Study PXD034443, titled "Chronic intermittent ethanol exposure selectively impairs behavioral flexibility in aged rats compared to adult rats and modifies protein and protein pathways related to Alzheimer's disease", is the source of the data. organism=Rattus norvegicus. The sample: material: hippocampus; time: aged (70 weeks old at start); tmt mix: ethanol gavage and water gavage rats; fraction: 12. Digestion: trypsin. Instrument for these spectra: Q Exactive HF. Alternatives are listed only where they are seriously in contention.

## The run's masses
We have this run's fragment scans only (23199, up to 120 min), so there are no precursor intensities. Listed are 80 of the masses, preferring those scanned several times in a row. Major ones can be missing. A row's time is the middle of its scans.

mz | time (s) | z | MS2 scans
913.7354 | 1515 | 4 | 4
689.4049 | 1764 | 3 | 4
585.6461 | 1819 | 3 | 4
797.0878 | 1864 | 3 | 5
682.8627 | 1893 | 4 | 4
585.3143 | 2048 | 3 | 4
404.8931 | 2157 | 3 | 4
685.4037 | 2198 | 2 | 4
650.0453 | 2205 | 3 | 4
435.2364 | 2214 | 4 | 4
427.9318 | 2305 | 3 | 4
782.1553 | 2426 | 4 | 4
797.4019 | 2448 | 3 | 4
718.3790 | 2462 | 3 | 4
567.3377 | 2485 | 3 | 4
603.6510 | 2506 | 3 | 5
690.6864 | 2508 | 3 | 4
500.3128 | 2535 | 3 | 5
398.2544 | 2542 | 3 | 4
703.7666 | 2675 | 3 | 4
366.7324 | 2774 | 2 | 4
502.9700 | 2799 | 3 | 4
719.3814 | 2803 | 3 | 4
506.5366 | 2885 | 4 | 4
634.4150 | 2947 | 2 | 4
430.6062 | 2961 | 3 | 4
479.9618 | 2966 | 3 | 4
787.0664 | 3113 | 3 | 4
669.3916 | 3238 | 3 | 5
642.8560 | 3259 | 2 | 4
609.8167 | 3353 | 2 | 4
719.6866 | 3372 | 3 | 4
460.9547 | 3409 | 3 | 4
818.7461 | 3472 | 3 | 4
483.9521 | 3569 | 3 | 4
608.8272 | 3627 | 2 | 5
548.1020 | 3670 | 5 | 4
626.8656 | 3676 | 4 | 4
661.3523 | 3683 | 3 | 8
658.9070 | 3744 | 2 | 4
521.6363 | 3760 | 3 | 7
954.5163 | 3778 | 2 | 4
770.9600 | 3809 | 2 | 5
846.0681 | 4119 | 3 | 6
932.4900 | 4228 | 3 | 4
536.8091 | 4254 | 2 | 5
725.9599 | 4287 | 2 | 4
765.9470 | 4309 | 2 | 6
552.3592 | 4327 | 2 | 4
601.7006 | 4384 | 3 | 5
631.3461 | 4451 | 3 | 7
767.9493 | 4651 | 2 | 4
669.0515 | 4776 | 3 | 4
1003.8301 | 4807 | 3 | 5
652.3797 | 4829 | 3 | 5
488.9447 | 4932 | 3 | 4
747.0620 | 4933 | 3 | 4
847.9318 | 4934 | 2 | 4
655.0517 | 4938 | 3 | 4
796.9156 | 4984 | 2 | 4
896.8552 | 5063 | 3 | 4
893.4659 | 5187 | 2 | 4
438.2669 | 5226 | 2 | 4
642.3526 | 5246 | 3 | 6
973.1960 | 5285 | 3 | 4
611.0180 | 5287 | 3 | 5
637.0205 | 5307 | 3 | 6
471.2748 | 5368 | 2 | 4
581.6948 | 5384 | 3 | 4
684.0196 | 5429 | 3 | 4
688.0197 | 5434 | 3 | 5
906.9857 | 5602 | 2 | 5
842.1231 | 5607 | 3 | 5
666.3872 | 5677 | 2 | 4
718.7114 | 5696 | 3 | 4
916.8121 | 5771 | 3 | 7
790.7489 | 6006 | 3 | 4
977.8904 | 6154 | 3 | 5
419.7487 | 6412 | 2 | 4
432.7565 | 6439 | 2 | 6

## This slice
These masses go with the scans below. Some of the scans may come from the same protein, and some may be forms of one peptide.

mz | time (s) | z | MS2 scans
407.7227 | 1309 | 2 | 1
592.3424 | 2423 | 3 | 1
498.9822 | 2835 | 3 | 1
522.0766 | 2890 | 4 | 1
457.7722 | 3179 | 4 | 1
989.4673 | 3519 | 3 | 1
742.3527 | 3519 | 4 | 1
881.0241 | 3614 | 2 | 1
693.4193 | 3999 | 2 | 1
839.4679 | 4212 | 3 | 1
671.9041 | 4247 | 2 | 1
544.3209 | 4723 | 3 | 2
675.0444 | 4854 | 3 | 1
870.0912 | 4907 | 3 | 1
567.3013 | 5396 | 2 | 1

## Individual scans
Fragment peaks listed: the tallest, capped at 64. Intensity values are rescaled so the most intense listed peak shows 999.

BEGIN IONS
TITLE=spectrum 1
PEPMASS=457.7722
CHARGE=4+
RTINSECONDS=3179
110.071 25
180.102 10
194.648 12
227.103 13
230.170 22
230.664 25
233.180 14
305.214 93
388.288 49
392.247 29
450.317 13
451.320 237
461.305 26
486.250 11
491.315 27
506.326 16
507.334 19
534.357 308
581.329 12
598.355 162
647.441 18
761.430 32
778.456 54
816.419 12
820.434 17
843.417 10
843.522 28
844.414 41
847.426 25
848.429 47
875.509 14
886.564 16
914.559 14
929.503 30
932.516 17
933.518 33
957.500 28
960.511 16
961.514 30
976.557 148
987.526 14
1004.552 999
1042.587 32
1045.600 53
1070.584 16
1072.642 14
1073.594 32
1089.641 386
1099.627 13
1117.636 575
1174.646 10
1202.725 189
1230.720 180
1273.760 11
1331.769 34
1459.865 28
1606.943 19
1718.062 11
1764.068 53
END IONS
Matched peaks: 451.320: y1 +K(+304.21), 598.355: y2 +M(+15.99), 392.247: b1 +(+304.21)-S, 491.315: b2 +V, 778.456: b4 +MR, 875.509: b5 +P, 1004.552: b6 +E, 1117.636: b7 +L, 1230.720: b8 +I, 534.357: y2-64, 581.329: y2-17, 647.441: y3-64, 1273.760: y8-64, 761.430: b4-17, 987.526: b6-17, 1099.627: b7-18, 976.557: a6, 1089.641: a7, 1202.725: a8, 227.103: int. PE, 305.214: intact tag
Likeliest peptide: (+304.21)-SVMRPELIM(+15.99)K(+304.21)
Confidence: very strong, 99%
From: V-type proton ATPase 16 kDa proteolipid subunit c (Atp6v0c, P63081)

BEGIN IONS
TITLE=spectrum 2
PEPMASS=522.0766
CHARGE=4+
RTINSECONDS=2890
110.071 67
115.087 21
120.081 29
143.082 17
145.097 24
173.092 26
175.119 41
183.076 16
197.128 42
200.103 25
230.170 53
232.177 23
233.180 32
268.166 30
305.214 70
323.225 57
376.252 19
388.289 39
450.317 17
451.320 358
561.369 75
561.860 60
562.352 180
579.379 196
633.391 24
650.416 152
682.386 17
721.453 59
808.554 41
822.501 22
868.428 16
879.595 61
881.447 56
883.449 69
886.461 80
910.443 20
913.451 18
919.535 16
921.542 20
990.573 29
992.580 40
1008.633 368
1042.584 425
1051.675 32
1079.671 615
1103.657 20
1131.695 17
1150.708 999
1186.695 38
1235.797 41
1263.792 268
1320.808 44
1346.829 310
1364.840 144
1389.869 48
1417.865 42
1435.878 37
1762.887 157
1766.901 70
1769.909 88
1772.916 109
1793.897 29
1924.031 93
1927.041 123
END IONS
Matched peaks: 451.320: y1 +K(+304.21), 579.379: y2 +Q, 650.416: y3 +A, 721.453: y4 +A, 822.501: y5 +T, 376.252: b1 +(+304.21)-A, 808.554: b2 +K(+304.21), 879.595: b3 +A, 1008.633: b4 +E, 1079.671: b5 +A, 1150.708: b6 +A, 1263.792: b7 +L, 1364.840: b8 +T, 1435.878: b9 +A, 561.369: y2-18, 562.352: y2-17, 633.391: y3-17, 1346.829: b8-18, 1417.865: b9-18, 1051.675: a5, 1235.797: a7, 115.087: int. AA-28, 143.082: int. AA, 145.097: int. TA-28, 173.092: int. TA, 200.103: int. AQ, 305.214: intact tag
Likeliest peptide: (+304.21)-AK(+304.21)AEAALTAAQK(+304.21)
Confidence: very strong, 99%
From: Junctophilin (Jph3, D3ZWH2)

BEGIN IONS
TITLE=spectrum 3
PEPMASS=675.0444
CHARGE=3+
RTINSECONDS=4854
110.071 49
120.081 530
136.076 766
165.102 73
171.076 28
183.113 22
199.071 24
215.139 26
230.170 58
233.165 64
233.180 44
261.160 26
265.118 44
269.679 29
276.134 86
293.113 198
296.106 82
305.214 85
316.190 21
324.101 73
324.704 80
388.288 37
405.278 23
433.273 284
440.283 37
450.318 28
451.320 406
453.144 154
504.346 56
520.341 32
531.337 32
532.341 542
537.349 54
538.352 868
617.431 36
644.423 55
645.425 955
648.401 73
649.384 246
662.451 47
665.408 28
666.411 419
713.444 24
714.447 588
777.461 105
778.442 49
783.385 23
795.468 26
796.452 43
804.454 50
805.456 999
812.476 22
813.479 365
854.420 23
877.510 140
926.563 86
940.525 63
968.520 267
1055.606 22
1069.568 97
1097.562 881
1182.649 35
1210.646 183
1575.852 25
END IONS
Matched peaks: 451.320: y1 +K(+304.21), 538.352: y2 +S, 269.679: y2(2+), 666.411: y3 +Q, 813.479: y4 +F, 926.563: y5 +L, 1055.606: y6 +E, 433.273: b1 +(+304.21)-Q, 532.341: b2 +V, 645.425: b3 +L, 805.456: b4 +C(+57.02), 968.520: b5 +Y, 1097.562: b6 +E, 1210.646: b7 +L, 520.341: y2-18, 648.401: y3-18, 649.384: y3-17, 324.704: y3-18(2+), 795.468: y4-18, 796.452: y4-17, 405.278: a1, 504.346: a2, 617.431: a3, 777.461: a4, 940.525: a5, 1069.568: a6, 1182.649: a7, 233.165: int. LF-28, 261.160: int. LF, 265.118: int. YE-28, 276.134: int. FQ, 293.113: int. YE, 296.106: int. C(+57.02)Y-28, 324.101: int. C(+57.02)Y, 453.144: int. C(+57.02)YE, 120.081: imm F, 136.076: imm Y, 305.214: intact tag
Likeliest peptide: (+304.21)-QVLC(+57.02)YELFQSK(+304.21)
Confidence: very strong, 99%
From: Serine/threonine-protein kinase MRCK alpha (Cdc42bpa, O54874)

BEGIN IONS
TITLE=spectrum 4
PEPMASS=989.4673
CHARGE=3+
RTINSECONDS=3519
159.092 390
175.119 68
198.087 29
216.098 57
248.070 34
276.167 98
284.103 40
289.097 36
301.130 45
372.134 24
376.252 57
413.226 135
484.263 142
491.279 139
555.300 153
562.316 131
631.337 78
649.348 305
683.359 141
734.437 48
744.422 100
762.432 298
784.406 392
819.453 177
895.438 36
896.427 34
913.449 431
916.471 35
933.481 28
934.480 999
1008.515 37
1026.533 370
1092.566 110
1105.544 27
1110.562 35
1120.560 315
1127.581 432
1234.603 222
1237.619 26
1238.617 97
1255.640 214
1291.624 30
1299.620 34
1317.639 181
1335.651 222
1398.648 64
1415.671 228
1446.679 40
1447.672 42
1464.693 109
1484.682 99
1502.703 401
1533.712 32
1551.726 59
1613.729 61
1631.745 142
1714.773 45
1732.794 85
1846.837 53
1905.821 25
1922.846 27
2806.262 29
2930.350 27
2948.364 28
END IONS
Matched peaks: 175.119: y1 +R, 276.167: y2 +T, 413.226: y3 +H, 484.263: y4 +A, 555.300: y5 +A, 683.359: y6 +Q, 784.406: y7 +T, 913.449: y8 +E, 1026.533: y9 +L, 1127.581: y10 +T, 1255.640: y11 +Q, 1415.671: y12 +C(+57.02), 1502.703: y13 +S, 1631.745: y14 +E, 1732.794: y15 +T, 1846.837: y16 +N, 376.252: b1 +(+304.21)-A, 491.279: b2 +D, 562.316: b3 +A, 649.348: b4 +S, 762.432: b5 +L, 819.453: b6 +G, 934.480: b7 +D, 1120.560: b8 +W, 1234.603: b9 +N, 1335.651: b10 +T, 1464.693: b11 +E, 1551.726: b12 +S, 895.438: y8-18, 896.427: y8-17, 1008.515: y9-18, 1110.562: y10-17, 1237.619: y11-18, 1238.617: y11-17, 1398.648: y12-17, 1484.682: y13-18, 1613.729: y14-18, 1714.773: y15-18, 631.337: b4-18, 744.422: b5-18, 916.471: b7-18, 1317.639: b10-18, 1446.679: b11-18, 1447.672: b11-17, 1533.712: b12-18, 1922.846: b15-18, 734.437: a5, 1092.566: a8, 198.087: int. NT-18, 216.098: int. NT, 248.070: int. SC(+57.02), 289.097: int. C(+57.02)Q, 301.130: int. WN, 159.092: imm W
Likeliest peptide: (+304.21)-ADASLGDWNTESC(+57.02)QTLETQAAHTR
Confidence: very strong, 99%
From: Adhesion G protein-coupled receptor B2 (Adgrb2, D3ZN99)

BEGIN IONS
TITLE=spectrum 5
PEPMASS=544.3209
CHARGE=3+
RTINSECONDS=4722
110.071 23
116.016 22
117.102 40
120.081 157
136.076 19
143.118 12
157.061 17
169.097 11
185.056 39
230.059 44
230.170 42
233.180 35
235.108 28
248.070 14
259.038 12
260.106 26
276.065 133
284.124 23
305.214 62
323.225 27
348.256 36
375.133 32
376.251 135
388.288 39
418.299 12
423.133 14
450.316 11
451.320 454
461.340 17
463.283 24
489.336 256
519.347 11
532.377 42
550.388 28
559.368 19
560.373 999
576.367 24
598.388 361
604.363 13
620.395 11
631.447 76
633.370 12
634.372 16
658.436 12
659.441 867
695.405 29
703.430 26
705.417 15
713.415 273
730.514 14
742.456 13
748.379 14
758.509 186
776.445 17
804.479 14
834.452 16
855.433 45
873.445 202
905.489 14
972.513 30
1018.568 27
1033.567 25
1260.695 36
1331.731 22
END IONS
Matched peaks: 451.320: y1 +K(+304.21), 598.388: y2 +F, 713.415: y3 +D, 873.445: y4 +C(+57.02), 972.513: y5 +V, 376.251: b1 +(+304.21)-A, 489.336: b2 +L, 560.373: b3 +A, 659.441: b4 +V, 758.509: b5 +V, 1033.567: b7 +C(+57.02)D, 695.405: y3-18, 855.433: y4-18, 348.256: a1, 461.340: a2, 532.377: a3, 631.447: a4, 730.514: a5, 248.070: int. C(+57.02)D-28, 260.106: int. VC(+57.02), 276.065: int. C(+57.02)D, 375.133: int. VC(+57.02)D, 423.133: int. C(+57.02)DF, 120.081: imm F, 305.214: intact tag
Likeliest peptide: (+304.21)-ALAVVC(+57.02)DFK(+304.21)
Confidence: very strong, 99%
From: Serine/threonine-protein kinase MRCK alpha (Cdc42bpa, O54874)

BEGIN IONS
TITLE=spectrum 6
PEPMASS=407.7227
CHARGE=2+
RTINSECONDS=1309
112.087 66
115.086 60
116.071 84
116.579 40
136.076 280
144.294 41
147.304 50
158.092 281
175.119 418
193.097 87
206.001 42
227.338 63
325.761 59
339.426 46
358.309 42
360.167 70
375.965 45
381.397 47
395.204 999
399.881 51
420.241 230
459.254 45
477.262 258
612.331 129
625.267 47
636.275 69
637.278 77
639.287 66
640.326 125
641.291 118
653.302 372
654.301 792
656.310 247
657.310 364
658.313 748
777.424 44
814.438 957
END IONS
Matched peaks: none
Likeliest peptide: unidentified

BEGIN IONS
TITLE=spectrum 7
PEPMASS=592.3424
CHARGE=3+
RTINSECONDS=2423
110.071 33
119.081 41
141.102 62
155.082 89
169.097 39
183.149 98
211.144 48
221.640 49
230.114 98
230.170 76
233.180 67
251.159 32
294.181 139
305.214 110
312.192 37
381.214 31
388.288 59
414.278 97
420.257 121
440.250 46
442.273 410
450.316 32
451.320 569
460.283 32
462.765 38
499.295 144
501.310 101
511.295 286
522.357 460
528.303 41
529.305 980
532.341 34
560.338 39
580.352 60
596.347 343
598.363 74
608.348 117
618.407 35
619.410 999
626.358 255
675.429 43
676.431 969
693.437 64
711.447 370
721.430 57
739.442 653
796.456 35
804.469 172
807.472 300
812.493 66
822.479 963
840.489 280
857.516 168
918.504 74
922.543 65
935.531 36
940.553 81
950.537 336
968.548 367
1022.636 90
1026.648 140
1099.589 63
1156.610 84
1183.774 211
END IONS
Matched peaks: 451.320: y1 +K(+304.21), 522.357: y2 +A, 619.410: y3 +P, 676.431: y4 +G, 807.472: y5 +M, 935.531: y6 +Q, 442.273: b1 +(+304.21)-H, 221.640: b1(2+), 529.305: b2 +S, 626.358: b3 +P, 739.442: b4 +L, 840.489: b5 +T, 968.548: b6 +Q, 1099.589: b7 +M, 1156.610: b8 +G, 918.504: y6-17, 511.295: b2-18, 608.348: b3-18, 721.430: b4-18, 822.479: b5-18, 950.537: b6-18, 414.278: a1, 501.310: a2, 598.363: a3, 711.447: a4, 812.493: a5, 940.553: a6, 141.102: int. PA-28, 155.082: int. GP, 169.097: int. PA, 183.149: int. PL-28, 211.144: int. PL, 230.114: int. TQ, 294.181: int. PLT-18, 312.192: int. PLT, 440.250: int. PLTQ, 110.071: imm H, 305.214: intact tag
Likeliest peptide: (+304.21)-HSPLTQMGPAK(+304.21)
Confidence: very strong, 99%
From: LRRGT00031 (Mrps28, Q6TXG8)

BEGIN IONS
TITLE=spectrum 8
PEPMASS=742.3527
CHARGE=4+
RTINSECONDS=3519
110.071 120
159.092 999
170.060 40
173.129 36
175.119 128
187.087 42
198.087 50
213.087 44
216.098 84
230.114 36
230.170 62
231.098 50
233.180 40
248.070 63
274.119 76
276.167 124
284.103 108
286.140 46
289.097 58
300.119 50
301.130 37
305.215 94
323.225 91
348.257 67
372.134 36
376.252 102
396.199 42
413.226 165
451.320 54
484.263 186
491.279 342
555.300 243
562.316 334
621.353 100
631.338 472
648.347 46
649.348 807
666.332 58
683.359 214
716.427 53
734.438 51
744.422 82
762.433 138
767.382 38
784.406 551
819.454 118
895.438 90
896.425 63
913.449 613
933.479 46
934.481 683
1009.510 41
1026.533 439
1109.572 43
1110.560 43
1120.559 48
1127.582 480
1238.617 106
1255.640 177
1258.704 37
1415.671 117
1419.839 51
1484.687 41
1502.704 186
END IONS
Same neutral mass as scan 4, in a different charge state and at about the same time. Shared peaks include that scan's y6, y7, y8, y9, y10, y11, y12 and y13.
Matched peaks: 175.119: y1 +R, 276.167: y2 +T, 413.226: y3 +H, 484.263: y4 +A, 555.300: y5 +A, 683.359: y6 +Q, 784.406: y7 +T, 913.449: y8 +E, 1026.533: y9 +L, 1127.582: y10 +T, 1255.640: y11 +Q, 1415.671: y12 +C(+57.02), 1502.704: y13 +S, 376.252: b1 +(+304.21)-A, 491.279: b2 +D, 562.316: b3 +A, 649.348: b4 +S, 762.433: b5 +L, 819.454: b6 +G, 934.481: b7 +D, 1120.559: b8 +W, 396.199: y3-17, 666.332: y6-17, 767.382: y7-17, 895.438: y8-18, 896.425: y8-17, 1009.510: y9-17, 1109.572: y10-18, 1110.560: y10-17, 1238.617: y11-17, 1484.687: y13-18, 631.338: b4-18, 744.422: b5-18, 348.257: a1, 621.353: a4, 734.438: a5, 198.087: int. NT-18, 213.087: int. TE-18, 216.098: int. NT, 230.114: int. QT, 231.098: int. TE, 248.070: int. SC(+57.02), 286.140: int. LGD, 289.097: int. C(+57.02)Q, 301.130: int. WN, 110.071: imm H, 159.092: imm W, 305.215: intact tag
Likeliest peptide: (+304.21)-ADASLGDWNTESC(+57.02)QTLETQAAHTR
Confidence: very strong, 99%
From: Adhesion G protein-coupled receptor B2 (Adgrb2, D3ZN99)

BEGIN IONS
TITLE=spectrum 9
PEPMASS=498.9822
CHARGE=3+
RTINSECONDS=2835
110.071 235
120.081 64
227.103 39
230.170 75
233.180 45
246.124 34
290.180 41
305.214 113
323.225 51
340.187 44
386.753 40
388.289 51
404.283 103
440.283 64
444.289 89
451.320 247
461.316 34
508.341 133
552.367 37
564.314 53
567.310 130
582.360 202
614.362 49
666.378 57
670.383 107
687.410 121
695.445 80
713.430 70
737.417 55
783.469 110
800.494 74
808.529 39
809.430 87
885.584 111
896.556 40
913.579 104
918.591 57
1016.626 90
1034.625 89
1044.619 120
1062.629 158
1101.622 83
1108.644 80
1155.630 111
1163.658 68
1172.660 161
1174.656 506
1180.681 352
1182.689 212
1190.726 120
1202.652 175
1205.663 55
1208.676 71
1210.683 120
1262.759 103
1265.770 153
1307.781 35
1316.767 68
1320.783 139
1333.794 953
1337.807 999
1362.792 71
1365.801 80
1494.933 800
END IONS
Matched peaks: 451.320: y1 +K(+304.21), 582.360: y2 +M, 695.445: y3 +I, 808.529: y4 +L, 1034.625: y6 +PE, 461.316: b1 +(+304.21)-R, 687.410: b3 +PE, 800.494: b4 +L, 913.579: b5 +I, 1044.619: b6 +M, 670.383: b3-17, 783.469: b4-17, 896.556: b5-17, 885.584: a5, 1016.626: a6, 1494.933: precursor, 305.214: intact tag
Likeliest peptide: (+304.21)-RPELIMK(+304.21)
Confidence: very strong, 98%
From: V-type proton ATPase 16 kDa proteolipid subunit c (Atp6v0c, P63081)

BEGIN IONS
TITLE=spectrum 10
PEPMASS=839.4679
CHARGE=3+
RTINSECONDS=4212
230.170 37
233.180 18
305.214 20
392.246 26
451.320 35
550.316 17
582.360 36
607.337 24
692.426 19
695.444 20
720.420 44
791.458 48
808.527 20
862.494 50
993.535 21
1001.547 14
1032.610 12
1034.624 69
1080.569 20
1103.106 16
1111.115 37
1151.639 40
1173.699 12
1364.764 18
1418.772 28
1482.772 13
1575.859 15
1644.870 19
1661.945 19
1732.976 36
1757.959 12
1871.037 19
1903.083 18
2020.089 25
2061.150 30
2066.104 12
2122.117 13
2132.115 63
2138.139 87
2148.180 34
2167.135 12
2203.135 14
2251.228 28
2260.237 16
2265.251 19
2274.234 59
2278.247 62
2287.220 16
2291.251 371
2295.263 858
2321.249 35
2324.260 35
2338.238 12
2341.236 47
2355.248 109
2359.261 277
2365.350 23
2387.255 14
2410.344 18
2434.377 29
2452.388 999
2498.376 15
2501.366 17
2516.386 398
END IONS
Compared with scan 9, this peptide measures about 1021.46 Da heavier. The peaks in common include scan 9's y1, y2, y3, y4 and y6. Shifted by that mass: scan 9's b1 to 1482.772 (b12 here).
Matched peaks: 451.320: y1 +K(+304.21), 582.360: y2 +M, 695.444: y3 +I, 808.527: y4 +L, 1034.624: y6 +PE, 392.246: b1 +(+304.21)-S, 550.316: b3 +GT, 607.337: b4 +G, 720.420: b5 +I, 791.458: b6 +A, 862.494: b7 +A, 993.535: b8 +M, 1080.569: b9 +S, 1482.772: b12 +VM(+15.99)R, 1173.699: y7-17, 1661.945: y12-64, 1732.976: y13-64, 1903.083: y15-64, 2061.150: y17-64, 1418.772: b12-64, 1644.870: b14-64, 1757.959: b15-64, 1871.037: b16-64, 692.426: a5, 2516.386: precursor, 305.214: intact tag
Likeliest peptide: (+304.21)-SGTGIAAMSVM(+15.99)RPELIMK(+304.21)
Confidence: strong, 90%
From: V-type proton ATPase 16 kDa proteolipid subunit c (Atp6v0c, P63081)

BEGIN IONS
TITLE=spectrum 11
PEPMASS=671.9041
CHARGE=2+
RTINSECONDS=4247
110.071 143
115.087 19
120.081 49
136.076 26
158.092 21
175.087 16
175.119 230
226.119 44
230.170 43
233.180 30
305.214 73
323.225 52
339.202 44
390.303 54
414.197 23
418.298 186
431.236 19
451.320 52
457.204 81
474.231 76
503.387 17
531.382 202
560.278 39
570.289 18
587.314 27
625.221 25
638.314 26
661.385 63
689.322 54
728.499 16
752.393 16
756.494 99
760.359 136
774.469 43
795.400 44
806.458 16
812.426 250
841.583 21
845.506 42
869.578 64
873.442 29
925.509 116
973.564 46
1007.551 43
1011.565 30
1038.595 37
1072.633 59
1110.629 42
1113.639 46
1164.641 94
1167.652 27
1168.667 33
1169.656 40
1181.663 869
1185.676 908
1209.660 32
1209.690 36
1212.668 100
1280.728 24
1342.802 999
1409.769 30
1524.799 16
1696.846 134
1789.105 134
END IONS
Matched peaks: 175.119: y1 +R, 474.231: y4 +PSD, 587.314: y5 +L, 812.426: y7 +PQ, 925.509: y8 +L, 418.298: b1 +(+304.21)-L, 531.382: b2 +L, 756.494: b4 +PQ, 869.578: b5 +L, 158.092: y1-17, 457.204: y4-17, 570.289: y5-17, 795.400: y7-17, 390.303: a1, 503.387: a2, 728.499: a4, 841.583: a5, 1342.802: precursor, 339.202: int. LPQ, 638.314: int. PQLPSD, 305.214: intact tag
Likeliest peptide: (+304.21)-LLPQLPSDR
Confidence: very strong, 99%
From: Centrosomal protein 170B (Cep170b, D4A1G8)

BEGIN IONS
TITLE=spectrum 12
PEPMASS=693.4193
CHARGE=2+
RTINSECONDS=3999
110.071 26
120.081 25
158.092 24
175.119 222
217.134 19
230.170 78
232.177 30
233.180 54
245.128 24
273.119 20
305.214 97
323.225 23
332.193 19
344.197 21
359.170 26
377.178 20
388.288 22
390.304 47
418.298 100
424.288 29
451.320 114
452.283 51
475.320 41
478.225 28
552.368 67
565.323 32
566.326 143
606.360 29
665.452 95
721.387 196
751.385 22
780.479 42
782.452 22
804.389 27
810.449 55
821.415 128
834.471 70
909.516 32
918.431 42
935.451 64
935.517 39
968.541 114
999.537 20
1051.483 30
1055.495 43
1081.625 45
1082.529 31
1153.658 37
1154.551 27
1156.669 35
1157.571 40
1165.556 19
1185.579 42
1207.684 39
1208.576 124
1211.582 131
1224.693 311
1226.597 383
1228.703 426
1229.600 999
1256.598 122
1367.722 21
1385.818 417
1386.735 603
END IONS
Matched peaks: 451.320: y1 +K(+304.21), 552.368: y2 +T, 665.452: y3 +L, 780.479: y4 +D, 968.541: y6 +GM, 418.298: b1 +(+304.21)-L, 475.320: b2 +G, 606.360: b3 +M, 721.387: b4 +D, 834.471: b5 +L, 935.517: b6 +T, 390.304: a1, 305.214: intact tag
Likeliest peptide: (+304.21)-LGMDLTK(+304.21)
Confidence: very strong, 99%
From: Oxysterol-binding protein (Osbpl9, A0A8I6ANM6)

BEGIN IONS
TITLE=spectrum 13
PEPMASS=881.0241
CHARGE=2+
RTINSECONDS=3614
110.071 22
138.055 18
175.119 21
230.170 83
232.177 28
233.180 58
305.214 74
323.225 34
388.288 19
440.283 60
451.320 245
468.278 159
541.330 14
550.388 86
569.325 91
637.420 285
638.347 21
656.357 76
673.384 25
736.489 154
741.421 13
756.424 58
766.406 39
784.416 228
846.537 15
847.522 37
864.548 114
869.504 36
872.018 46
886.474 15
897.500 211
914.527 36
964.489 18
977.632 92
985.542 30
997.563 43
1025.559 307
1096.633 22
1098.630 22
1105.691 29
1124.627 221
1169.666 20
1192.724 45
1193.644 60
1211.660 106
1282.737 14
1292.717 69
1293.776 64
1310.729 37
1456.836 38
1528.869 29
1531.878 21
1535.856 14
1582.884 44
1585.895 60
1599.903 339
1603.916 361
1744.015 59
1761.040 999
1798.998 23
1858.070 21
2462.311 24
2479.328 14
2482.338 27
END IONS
Matched peaks: 451.320: y1 +K(+304.21), 550.388: y2 +V, 637.420: y3 +S, 736.489: y4 +V, 864.548: y5 +Q, 977.632: y6 +L, 1105.691: y7 +Q, 1192.724: y8 +S, 1293.776: y9 +T, 468.278: b1 +(+304.21)-Y, 569.325: b2 +T, 656.357: b3 +S, 784.416: b4 +Q, 897.500: b5 +L, 1025.559: b6 +Q, 1124.627: b7 +V, 1211.660: b8 +S, 1310.729: b9 +V, 846.537: y5-18, 847.522: y5-17, 638.347: b3-18, 766.406: b4-18, 1193.644: b8-18, 1292.717: b9-18, 440.283: a1, 541.330: a2, 756.424: a4, 869.504: a5, 997.563: a6, 1096.633: a7, 1282.737: a9, 872.018: precursor-18(2+), 1761.040: precursor, 305.214: intact tag
Likeliest peptide: (+304.21)-YTSQLQVSVK(+304.21)
Confidence: very strong, 99%
From: Centrosomal protein 170B (Cep170b, D4A1G8)

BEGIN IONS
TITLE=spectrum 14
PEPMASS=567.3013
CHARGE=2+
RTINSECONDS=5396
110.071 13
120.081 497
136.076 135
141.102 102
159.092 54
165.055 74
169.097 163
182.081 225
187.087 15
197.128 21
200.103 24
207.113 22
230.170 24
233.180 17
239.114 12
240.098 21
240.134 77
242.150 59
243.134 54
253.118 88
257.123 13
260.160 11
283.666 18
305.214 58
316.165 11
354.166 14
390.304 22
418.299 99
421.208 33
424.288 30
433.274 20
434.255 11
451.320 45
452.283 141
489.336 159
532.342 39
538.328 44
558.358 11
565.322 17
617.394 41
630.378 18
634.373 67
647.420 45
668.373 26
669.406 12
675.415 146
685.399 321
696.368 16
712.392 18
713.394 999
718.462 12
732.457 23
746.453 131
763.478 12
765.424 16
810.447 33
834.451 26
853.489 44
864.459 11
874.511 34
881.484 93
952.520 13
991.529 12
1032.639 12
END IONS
Matched peaks: 182.081: y1 +Y, 253.118: y2 +A, 421.208: y4 +PA, 452.283: b1 +(+304.21)-F, 713.394: b3 +NF, 810.447: b4 +P, 881.484: b5 +A, 952.520: b6 +A, 696.368: b3-17, 864.459: b5-17, 424.288: a1, 538.328: a2, 685.399: a3, 853.489: a5, 141.102: int. PA-28, 169.097: int. PA, 240.134: int. PAA, 316.165: int. FPA, 120.081: imm F, 136.076: imm Y, 305.214: intact tag
Likeliest peptide: (+304.21)-FNFPAAY
Confidence: strong, 90%
From: Kinase suppressor of ras 1 (Ksr1, A0A8I6AAT0)

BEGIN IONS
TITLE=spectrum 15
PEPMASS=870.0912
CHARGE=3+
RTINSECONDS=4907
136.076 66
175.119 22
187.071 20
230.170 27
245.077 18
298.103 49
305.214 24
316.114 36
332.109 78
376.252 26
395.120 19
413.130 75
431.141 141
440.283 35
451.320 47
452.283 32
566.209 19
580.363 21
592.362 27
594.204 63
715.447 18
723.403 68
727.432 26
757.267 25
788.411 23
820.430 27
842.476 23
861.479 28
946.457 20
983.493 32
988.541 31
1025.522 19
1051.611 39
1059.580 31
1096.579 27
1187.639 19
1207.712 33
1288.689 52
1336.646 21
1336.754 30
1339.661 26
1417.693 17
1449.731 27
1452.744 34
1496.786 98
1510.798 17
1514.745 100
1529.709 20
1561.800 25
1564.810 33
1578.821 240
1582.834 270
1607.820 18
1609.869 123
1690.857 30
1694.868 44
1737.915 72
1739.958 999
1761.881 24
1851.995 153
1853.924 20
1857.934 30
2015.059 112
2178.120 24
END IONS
Matched peaks: 451.320: y1 +K(+304.21), 580.363: y2 +E, 727.432: y3 +F, 1051.611: y6 +PVQ, 1207.712: y7 +R, 1336.754: y8 +E, 1496.786: y9 +C(+57.02), 1609.869: y10 +L, 1851.995: y12 +LE, 2015.059: y13 +Y, 2178.120: y14 +Y, 187.071: b2 +(+42.01)-GS, 316.114: b3 +E, 431.141: b4 +D, 594.204: b5 +Y, 757.267: b6 +Y, 298.103: b3-18, 413.130: b4-18, 566.209: a5, 332.109: int. SED, 136.076: imm Y, 305.214: intact tag
Likeliest peptide: (+42.01)-GSEDYYLELC(+57.02)ERPVQFEK(+304.21)
Confidence: very strong, 99%
From: Regulator of MON1-CCZ1 complex (Rmc1, Q5PPI8)
Apparently also in the isolation window: (+304.21)-C(+57.02)LQNYIPPQSLTLSC(+57.02)PVC(+57.02)R/3 at m/z 870.78, with 175.119: y1, 820.430: b4, 983.493: b5, 1096.579: b6, 1417.693: y12, 1514.745: y13

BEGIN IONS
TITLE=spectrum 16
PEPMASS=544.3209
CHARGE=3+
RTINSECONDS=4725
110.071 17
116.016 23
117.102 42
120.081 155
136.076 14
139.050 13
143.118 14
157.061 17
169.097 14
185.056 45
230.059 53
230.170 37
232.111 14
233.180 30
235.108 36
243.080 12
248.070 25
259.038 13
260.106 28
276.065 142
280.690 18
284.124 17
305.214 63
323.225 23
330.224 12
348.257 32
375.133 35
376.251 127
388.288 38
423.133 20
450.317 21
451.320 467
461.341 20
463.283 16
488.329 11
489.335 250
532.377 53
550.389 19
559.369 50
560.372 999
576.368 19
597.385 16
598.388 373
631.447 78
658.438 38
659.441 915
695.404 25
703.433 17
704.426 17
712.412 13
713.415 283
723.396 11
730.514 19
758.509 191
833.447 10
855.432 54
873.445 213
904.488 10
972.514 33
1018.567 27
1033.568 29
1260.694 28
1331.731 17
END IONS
The same precursor as scan 5 and at about the same time. The peaks in common include scan 5's b4, b5, b7, y1, y2, y3, y4 and y5.
Matched peaks: 451.320: y1 +K(+304.21), 598.388: y2 +F, 713.415: y3 +D, 873.445: y4 +C(+57.02), 972.514: y5 +V, 376.251: b1 +(+304.21)-A, 489.335: b2 +L, 560.372: b3 +A, 659.441: b4 +V, 758.509: b5 +V, 1033.568: b7 +C(+57.02)D, 695.404: y3-18, 855.432: y4-18, 348.257: a1, 461.341: a2, 532.377: a3, 631.447: a4, 730.514: a5, 232.111: int. VC(+57.02)-28, 248.070: int. C(+57.02)D-28, 260.106: int. VC(+57.02), 276.065: int. C(+57.02)D, 375.133: int. VC(+57.02)D, 423.133: int. C(+57.02)DF, 120.081: imm F, 305.214: intact tag
Likeliest peptide: (+304.21)-ALAVVC(+57.02)DFK(+304.21)
Confidence: very strong, 99%
From: Serine/threonine-protein kinase MRCK alpha (Cdc42bpa, O54874)

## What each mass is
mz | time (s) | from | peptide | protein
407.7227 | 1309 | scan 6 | unassigned | -
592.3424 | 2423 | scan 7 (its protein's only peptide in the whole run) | (+304.21)-HSPLTQMGPAK(+304.21) | Mrps28 (rests on one peptide)
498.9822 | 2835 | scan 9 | (+304.21)-RPELIMK(+304.21) | Atp6v0c
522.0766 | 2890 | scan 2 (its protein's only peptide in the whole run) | (+304.21)-AK(+304.21)AEAALTAAQK(+304.21) | Jph3 (rests on one peptide)
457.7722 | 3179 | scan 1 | (+304.21)-SVMRPELIM(+15.99)K(+304.21) | Atp6v0c
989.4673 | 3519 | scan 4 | (+304.21)-ADASLGDWNTESC(+57.02)QTLETQAAHTR | Adgrb2
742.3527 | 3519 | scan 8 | (+304.21)-ADASLGDWNTESC(+57.02)QTLETQAAHTR | Adgrb2
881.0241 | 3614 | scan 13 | (+304.21)-YTSQLQVSVK(+304.21) | Cep170b
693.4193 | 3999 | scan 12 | (+304.21)-LGMDLTK(+304.21) | Osbpl9
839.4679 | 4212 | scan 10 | (+304.21)-SGTGIAAMSVM(+15.99)RPELIMK(+304.21) | Atp6v0c
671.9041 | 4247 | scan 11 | (+304.21)-LLPQLPSDR | Cep170b
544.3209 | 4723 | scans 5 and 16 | (+304.21)-ALAVVC(+57.02)DFK(+304.21) | Cdc42bpa
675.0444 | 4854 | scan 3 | (+304.21)-QVLC(+57.02)YELFQSK(+304.21) | Cdc42bpa
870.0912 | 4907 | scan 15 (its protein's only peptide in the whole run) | (+42.01)-GSEDYYLELC(+57.02)ERPVQFEK(+304.21) | Rmc1 (rests on one peptide)
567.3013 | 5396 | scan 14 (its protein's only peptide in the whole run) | (+304.21)-FNFPAAY | Ksr1 (rests on one peptide)

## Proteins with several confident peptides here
- Scans 1, 9 and 10: 3 peptides of V-type proton ATPase 16 kDa proteolipid subunit c (Atp6v0c, P63081). These scans cover residues 37-54 of its 155 residues.
- Scans 3, 5 and 16: 2 peptides of Serine/threonine-protein kinase MRCK alpha (Cdc42bpa, O54874). These scans cover residues 1104-1112 and 1337-1347 of its 1732 residues.
- Scans 11 and 13: 2 peptides of Centrosomal protein 170B (Cep170b, D4A1G8). These scans cover residues 115-124 and 698-706 of its 1575 residues.